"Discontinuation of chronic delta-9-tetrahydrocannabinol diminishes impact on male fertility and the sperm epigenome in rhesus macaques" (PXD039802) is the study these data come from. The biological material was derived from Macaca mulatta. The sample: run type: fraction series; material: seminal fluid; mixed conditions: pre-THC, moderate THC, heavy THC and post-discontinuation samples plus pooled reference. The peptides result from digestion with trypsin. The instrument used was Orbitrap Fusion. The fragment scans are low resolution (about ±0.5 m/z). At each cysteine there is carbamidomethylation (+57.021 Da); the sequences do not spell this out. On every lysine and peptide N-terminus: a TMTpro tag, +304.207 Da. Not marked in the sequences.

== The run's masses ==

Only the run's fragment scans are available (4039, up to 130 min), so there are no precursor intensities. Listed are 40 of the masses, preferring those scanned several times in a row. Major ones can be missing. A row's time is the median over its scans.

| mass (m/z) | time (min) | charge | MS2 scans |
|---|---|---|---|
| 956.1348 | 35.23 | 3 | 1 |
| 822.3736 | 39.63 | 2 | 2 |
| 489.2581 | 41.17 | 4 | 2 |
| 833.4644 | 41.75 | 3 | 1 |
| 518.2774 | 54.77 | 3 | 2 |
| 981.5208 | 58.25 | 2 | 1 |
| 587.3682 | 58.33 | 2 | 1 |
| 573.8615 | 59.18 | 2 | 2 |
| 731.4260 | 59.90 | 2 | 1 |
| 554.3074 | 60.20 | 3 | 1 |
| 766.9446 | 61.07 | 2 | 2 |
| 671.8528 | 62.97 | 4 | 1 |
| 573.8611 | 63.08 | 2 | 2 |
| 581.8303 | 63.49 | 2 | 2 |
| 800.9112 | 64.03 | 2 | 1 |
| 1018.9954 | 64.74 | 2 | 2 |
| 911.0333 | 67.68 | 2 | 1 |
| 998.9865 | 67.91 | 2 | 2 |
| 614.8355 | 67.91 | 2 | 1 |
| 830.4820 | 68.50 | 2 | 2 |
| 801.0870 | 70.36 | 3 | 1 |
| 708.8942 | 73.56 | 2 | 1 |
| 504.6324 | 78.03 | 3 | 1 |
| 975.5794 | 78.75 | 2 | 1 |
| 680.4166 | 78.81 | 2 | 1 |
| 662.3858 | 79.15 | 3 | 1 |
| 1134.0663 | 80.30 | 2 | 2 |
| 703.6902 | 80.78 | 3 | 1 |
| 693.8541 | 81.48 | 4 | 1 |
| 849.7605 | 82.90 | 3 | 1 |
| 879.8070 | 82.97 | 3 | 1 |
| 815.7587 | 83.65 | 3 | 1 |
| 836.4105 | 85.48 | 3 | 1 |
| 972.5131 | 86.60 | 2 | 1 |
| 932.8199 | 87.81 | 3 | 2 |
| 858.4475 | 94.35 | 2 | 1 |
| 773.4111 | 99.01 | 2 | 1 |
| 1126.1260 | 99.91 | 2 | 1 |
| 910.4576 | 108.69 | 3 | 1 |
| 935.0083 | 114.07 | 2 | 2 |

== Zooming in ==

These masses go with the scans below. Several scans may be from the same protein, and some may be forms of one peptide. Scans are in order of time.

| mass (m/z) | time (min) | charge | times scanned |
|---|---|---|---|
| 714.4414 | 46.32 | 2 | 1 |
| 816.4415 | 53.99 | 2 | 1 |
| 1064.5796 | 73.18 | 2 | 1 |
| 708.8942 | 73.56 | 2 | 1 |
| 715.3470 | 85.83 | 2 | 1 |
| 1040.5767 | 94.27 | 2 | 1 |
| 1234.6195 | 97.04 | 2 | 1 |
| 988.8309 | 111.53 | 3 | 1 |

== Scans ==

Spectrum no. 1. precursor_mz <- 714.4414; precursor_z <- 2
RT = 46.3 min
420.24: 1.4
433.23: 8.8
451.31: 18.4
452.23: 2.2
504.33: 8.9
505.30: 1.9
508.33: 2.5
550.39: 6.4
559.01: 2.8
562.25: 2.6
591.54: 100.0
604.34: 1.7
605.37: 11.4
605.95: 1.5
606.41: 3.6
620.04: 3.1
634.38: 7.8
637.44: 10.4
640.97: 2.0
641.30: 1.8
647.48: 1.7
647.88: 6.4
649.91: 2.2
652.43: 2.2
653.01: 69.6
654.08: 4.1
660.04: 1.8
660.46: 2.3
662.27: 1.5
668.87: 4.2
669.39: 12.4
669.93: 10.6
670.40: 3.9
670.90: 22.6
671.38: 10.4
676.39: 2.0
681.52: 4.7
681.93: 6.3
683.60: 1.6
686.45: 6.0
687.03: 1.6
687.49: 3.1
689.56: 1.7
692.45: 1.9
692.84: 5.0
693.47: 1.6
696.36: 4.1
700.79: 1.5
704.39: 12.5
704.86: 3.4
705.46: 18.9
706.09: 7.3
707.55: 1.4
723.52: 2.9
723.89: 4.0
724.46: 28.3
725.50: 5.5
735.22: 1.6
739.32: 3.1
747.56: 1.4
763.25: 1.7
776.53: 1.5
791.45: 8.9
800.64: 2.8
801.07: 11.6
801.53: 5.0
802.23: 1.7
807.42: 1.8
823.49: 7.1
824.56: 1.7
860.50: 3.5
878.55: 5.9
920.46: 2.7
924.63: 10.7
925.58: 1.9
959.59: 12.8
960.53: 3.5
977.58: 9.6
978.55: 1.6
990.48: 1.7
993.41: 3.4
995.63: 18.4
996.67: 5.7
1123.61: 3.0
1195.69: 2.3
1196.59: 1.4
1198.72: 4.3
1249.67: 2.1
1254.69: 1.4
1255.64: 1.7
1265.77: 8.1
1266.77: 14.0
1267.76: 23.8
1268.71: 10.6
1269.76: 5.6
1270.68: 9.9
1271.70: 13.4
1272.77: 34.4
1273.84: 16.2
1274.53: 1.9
Best candidate: QATVSSVK
Match probability: 99%
From: Glutathione peroxidase (GPX5, F6Q074)
Peak annotations: b1 (433.23), y1 (451.31), y1 M+1 (452.23), b2 (504.33), b2 M+1 (505.30), y2 (550.39), b3 (605.37), y3 (637.44), b4-H2O (686.45), b4 (704.39), p-H2O(2+) (705.46), y4 (724.46), y4 M+1 (725.50), b5 (791.45), y5 (823.49), y5 M+1 (824.56), b6-H2O (860.50), b6 (878.55), y6 (924.63), y6 M+1 (925.58), b7-H2O (959.59), b7 (977.58), y7 (995.63), y7 M+1 (996.67)

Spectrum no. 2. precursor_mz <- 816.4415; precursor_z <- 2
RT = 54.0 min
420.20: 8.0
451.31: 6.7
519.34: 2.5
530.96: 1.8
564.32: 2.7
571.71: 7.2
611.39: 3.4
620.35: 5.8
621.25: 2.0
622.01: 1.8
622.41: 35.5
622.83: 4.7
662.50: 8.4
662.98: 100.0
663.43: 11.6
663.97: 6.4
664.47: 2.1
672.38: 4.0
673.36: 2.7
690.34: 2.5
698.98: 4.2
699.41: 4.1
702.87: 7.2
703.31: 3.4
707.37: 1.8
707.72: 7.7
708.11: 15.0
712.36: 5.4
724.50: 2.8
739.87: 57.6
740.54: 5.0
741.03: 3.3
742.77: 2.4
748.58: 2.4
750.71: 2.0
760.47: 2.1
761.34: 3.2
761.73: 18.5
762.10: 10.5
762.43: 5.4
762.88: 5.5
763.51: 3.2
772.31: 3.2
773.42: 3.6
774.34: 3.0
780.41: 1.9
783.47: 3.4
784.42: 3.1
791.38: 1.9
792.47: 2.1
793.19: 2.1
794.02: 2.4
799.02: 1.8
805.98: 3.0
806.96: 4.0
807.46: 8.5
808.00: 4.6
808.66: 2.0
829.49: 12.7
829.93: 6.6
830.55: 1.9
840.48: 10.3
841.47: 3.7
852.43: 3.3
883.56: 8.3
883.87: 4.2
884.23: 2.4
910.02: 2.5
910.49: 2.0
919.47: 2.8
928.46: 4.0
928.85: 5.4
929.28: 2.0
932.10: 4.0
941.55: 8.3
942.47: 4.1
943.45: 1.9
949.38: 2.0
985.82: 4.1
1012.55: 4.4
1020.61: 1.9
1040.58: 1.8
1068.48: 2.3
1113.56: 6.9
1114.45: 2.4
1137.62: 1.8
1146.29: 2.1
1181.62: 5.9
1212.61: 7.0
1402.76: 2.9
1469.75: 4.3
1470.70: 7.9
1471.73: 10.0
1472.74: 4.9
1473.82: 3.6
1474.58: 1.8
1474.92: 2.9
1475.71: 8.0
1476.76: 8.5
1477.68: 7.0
Best candidate: DVTCQCLK
Match probability: 90%
From: Pro-epidermal growth factor (EGF, F6TFM0)
Peak annotations: b1 (420.20), y1 (451.31), b2 (519.34), y2 (564.32), b3 (620.35), b3 M+1 (621.25), y3 (724.50), b4-H2O (762.43), b4 (780.41), p-H2O(2+) (807.46), y4 (852.43), y5 (1012.55), b6 (1068.48), y6 (1113.56), y6 M+1 (1114.45), b7 (1181.62), y7 (1212.61)

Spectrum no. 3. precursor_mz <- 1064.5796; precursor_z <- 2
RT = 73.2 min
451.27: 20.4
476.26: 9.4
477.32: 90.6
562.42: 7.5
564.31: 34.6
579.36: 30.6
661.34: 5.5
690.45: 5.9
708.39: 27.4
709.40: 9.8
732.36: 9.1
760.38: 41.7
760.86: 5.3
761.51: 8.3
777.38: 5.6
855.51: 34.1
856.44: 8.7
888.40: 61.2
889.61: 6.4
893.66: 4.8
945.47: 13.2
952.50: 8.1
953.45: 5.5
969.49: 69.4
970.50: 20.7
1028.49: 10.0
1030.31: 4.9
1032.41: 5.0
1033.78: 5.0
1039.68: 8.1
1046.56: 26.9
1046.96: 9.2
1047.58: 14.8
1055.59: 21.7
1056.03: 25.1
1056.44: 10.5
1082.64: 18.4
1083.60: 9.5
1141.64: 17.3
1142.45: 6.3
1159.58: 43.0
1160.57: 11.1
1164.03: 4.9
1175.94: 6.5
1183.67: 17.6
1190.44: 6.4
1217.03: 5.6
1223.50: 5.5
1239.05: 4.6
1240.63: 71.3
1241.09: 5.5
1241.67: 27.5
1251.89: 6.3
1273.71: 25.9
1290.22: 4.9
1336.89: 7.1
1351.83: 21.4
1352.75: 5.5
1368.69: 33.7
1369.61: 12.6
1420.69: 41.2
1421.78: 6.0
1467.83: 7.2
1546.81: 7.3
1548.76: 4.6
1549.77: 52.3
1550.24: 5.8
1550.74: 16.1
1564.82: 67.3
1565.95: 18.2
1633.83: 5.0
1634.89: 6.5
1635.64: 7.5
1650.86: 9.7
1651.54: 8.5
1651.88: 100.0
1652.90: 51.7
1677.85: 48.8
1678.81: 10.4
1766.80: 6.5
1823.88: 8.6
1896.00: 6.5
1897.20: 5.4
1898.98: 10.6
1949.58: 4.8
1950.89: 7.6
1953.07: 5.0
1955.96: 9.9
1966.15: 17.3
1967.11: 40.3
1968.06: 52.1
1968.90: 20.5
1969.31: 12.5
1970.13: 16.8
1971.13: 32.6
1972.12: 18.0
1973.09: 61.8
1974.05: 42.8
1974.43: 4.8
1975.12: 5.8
Best candidate: GDSPVQGTINFEQK
Match probability: 99%
From: Superoxide dismutase [Cu-Zn] (SOD1, Q8HXQ0)
Peak annotations: y1 (451.27), b2 (477.32), y2-NH3 (562.42), b3 (564.31), y2 (579.36), b4 (661.34), y3-H2O (690.45), y3 (708.39), y3 M+1 (709.40), a5 (732.36), b5 (760.38), y4 (855.51), y4 M+1 (856.44), b6 (888.40), b7 (945.47), y5-NH3 (952.50), y5-NH3 M+1 (953.45), y5 (969.49), y5 M+1 (970.50), b8-H2O (1028.49), b8 (1046.56), p-H2O(2+) (1055.59), y6 (1082.64), y6 M+1 (1083.60), b9-H2O (1141.64), b9-H2O M+1 (1142.45), b9 (1159.58), b9 M+1 (1160.57), y7 (1183.67), y8 (1240.63), b10 (1273.71), y9 (1368.69), y9 M+1 (1369.61), b11 (1420.69), b11 M+1 (1421.78), y10 (1467.83), y11-H2O (1546.81), b12 (1549.77), y11 (1564.82), y11 M+1 (1565.95), y12-H2O (1633.83), y12-NH3 (1634.89), y12 (1651.88), y12 M+1 (1652.90), b13 (1677.85), b13 M+1 (1678.81), y13 (1766.80)

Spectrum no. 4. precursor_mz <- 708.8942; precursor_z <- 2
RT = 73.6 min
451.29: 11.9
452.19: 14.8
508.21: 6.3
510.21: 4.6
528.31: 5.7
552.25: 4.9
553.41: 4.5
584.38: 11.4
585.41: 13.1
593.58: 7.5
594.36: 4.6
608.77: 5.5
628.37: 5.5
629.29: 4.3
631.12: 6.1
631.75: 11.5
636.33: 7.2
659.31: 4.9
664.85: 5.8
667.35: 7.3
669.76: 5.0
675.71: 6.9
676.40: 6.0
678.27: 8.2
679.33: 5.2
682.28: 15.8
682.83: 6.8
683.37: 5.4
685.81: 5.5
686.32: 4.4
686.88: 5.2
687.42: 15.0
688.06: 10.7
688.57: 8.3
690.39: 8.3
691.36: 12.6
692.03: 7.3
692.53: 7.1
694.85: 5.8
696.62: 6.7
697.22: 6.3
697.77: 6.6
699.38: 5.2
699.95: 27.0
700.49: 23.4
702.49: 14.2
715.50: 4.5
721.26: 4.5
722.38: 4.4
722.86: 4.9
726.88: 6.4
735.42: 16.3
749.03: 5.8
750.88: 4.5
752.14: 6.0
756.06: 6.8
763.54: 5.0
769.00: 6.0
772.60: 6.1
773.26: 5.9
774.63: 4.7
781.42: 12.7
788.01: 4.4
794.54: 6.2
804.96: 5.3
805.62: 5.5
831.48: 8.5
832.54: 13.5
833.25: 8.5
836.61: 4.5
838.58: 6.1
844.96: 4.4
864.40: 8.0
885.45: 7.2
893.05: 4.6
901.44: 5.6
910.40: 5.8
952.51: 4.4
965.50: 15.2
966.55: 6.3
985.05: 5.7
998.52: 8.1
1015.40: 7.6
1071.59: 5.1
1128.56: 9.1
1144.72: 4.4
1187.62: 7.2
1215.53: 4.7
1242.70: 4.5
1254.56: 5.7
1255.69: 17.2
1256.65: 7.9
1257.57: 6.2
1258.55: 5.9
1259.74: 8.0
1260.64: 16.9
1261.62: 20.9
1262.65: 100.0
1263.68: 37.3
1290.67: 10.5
Best candidate: FTEVYAINR
Match probability: 90%
From: Periplakin (EGK_12465, G7NPK3)
Peak annotations: b1 (452.19), y5 (636.33), b3 (682.28), p-H2O(2+) (699.95), y6 (735.42), b4 (781.42), y7 (864.40), y8 (965.50), y8 M+1 (966.55), b7 (1128.56), b8 (1242.70)

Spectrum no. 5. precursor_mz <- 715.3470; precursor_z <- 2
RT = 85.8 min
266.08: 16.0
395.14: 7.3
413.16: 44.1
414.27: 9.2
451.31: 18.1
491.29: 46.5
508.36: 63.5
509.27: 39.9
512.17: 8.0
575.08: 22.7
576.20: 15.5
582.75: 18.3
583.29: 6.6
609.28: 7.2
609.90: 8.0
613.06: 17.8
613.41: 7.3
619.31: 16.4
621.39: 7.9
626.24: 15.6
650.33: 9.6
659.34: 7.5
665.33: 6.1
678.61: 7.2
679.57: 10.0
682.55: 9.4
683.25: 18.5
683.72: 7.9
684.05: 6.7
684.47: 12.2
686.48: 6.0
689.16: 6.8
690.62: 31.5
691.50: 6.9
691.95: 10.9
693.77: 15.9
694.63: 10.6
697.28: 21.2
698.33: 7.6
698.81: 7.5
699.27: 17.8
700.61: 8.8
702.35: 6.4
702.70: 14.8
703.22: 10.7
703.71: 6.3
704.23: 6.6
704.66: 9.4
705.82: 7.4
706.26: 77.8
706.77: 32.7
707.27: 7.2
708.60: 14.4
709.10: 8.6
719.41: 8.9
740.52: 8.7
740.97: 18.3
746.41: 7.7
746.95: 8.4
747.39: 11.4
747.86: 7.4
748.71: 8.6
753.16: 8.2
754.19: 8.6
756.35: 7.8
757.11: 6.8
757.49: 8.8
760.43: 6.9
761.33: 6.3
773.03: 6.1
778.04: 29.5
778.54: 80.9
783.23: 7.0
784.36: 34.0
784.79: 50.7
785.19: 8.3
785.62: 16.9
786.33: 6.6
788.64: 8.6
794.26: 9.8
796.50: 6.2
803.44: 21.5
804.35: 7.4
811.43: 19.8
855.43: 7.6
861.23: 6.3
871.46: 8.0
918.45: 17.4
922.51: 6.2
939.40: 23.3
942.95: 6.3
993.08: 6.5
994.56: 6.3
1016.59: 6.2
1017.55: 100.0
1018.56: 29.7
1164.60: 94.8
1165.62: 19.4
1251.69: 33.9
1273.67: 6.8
Best candidate: unknown

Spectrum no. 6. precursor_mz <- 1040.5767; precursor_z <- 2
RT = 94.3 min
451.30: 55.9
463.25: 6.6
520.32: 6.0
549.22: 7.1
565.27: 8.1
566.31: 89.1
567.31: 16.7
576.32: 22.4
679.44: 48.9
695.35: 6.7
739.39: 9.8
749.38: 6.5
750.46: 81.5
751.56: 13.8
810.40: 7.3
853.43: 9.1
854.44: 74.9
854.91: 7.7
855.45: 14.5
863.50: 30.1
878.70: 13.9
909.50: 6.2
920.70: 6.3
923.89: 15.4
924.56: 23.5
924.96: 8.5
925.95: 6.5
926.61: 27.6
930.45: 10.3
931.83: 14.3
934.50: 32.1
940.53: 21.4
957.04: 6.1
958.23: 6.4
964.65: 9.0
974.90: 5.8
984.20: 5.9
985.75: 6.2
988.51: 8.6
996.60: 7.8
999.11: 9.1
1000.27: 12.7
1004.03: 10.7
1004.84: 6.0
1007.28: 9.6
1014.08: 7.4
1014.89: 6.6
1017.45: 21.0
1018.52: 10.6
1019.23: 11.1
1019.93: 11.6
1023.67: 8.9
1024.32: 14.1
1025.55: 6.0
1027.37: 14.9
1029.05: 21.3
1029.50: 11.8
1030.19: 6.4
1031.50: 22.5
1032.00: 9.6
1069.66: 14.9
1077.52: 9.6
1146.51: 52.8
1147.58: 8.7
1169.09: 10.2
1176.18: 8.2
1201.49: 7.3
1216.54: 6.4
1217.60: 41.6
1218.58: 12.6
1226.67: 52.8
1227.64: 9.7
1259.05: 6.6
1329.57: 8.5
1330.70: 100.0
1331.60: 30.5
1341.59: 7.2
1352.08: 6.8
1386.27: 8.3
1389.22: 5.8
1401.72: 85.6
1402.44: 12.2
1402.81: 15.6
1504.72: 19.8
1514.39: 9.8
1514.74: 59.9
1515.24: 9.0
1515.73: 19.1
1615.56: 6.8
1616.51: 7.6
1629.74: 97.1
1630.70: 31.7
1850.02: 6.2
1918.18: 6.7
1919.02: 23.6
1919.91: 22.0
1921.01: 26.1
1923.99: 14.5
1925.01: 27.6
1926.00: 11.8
Best candidate: GTIYDYEAIALN[+0.9840]K
Match probability: 99%
From: Glutathione peroxidase (GPX5, F6Q074)
Peak annotations: y1 (451.30), b2 (463.25), y2-NH3 (549.22), y2 (566.31), y2 M+1 (567.31), b3 (576.32), y3 (679.44), b4 (739.39), y4 (750.46), y4 M+1 (751.56), b5 (854.44), y5 (863.50), y6 (934.50), b6 (1017.45), b6 M+1 (1018.52), p-H2O(2+) (1031.50), b7 (1146.51), b7 M+1 (1147.58), b8 (1217.60), b8 M+1 (1218.58), y8 (1226.67), y8 M+1 (1227.64), b9 (1330.70), b9 M+1 (1331.60), y9 (1341.59), b10 (1401.72), y10 (1504.72), b11 (1514.74), b12 (1629.74), b12 M+1 (1630.70)

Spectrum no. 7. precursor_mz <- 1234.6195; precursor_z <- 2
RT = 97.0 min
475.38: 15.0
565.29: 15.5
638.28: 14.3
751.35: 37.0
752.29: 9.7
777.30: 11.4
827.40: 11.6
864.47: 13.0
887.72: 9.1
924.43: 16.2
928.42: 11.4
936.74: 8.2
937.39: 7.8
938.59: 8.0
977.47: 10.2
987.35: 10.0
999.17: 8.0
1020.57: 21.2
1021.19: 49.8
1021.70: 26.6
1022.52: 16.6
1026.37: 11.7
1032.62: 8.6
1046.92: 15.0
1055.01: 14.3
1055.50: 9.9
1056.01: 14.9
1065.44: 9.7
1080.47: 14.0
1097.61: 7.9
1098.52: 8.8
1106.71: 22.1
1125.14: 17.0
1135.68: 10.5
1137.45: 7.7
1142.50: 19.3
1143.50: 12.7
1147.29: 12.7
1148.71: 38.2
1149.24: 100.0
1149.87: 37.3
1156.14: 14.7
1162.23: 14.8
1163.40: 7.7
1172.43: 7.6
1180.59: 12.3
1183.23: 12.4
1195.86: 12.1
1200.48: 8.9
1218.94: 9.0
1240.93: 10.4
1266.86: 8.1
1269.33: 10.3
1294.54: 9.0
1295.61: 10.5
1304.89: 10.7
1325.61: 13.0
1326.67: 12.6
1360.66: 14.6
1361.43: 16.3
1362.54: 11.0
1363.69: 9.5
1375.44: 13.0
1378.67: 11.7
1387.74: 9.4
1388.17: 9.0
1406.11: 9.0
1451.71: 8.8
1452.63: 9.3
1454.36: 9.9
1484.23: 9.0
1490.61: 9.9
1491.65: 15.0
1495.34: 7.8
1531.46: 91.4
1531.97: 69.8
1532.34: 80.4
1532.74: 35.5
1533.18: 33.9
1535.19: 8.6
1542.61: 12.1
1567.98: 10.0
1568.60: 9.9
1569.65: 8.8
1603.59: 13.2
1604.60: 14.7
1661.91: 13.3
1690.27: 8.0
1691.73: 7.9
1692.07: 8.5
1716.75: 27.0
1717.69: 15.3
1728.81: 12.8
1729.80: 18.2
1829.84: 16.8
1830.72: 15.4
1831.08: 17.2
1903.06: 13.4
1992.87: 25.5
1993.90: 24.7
Best candidate: no peptide assigned

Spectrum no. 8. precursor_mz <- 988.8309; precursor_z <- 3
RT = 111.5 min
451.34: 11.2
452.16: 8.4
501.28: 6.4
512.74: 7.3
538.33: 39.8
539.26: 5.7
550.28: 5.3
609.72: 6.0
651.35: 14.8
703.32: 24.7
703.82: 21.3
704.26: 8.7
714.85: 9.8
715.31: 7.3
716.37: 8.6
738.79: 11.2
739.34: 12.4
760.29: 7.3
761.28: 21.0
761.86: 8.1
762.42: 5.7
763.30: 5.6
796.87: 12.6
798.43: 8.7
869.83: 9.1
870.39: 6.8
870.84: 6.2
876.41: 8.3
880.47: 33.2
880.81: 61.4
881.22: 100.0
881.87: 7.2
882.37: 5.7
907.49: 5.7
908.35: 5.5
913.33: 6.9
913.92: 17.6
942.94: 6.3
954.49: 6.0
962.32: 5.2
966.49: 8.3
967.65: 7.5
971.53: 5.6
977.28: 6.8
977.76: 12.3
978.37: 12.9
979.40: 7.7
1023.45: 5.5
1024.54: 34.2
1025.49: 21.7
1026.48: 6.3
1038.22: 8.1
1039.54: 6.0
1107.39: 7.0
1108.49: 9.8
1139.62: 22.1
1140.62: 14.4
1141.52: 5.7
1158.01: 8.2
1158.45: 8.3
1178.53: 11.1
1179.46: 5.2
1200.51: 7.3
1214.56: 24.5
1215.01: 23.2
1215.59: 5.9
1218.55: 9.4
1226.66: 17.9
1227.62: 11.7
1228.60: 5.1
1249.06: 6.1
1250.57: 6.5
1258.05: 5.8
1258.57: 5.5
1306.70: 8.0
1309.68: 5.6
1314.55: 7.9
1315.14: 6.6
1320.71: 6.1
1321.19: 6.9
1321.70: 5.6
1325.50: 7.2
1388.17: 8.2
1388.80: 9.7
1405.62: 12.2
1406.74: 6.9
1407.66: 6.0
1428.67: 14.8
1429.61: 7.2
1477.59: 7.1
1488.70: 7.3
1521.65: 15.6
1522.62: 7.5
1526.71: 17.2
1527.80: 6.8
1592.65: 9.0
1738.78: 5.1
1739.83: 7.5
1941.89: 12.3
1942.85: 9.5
Best candidate: EYYFAEAQVADFSDPEFISK
Match probability: 99%
From: Heparin cofactor 2 (SERPIND1, F6XIG8)
Peak annotations: y1 (451.34), y6(2+) (512.74), y2 (538.33), y2 M+1 (539.26), y3 (651.35), b9(2+) (703.32), b10(2+) (739.34), b3 (760.29), b11(2+) (796.87), y4 (798.43), b12(2+) (869.83), b4 (907.49), b13(2+) (913.92), b5 (978.37), b5 M+1 (979.40), y6 (1024.54), y6 M+1 (1025.49), b6 (1107.39), y7 (1139.62), y7 M+1 (1140.62), b17(2+) (1158.01), b7 (1178.53), b7 M+1 (1179.46), b18(2+) (1214.56), y8 (1226.66), y8 M+1 (1227.62), b8 (1306.70), b9 (1405.62), b9 M+1 (1406.74), y10 (1488.70), b12 (1738.78)

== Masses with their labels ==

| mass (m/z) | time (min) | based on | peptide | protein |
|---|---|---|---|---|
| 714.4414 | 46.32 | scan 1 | QATVSSVK | GPX5 |
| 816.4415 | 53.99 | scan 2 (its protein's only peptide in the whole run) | DVTCQCLK | EGF (rests on one peptide) |
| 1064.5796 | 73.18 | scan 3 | GDSPVQGTINFEQK | SOD1 |
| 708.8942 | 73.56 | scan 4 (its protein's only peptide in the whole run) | FTEVYAINR | Periplakin (G7NPK3) (rests on one peptide) |
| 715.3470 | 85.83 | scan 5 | unlabelled | - |
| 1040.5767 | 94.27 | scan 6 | GTIYDYEAIALN[+0.9840]K | GPX5 |
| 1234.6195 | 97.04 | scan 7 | unlabelled | - |
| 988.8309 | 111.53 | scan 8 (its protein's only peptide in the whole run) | EYYFAEAQVADFSDPEFISK | SERPIND1 (rests on one peptide) |

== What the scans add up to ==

- Scans 1 and 6: 2 peptides of Glutathione peroxidase (GPX5, F6Q074). These scans cover residues 38-50 and 201-208 of its 221 residues.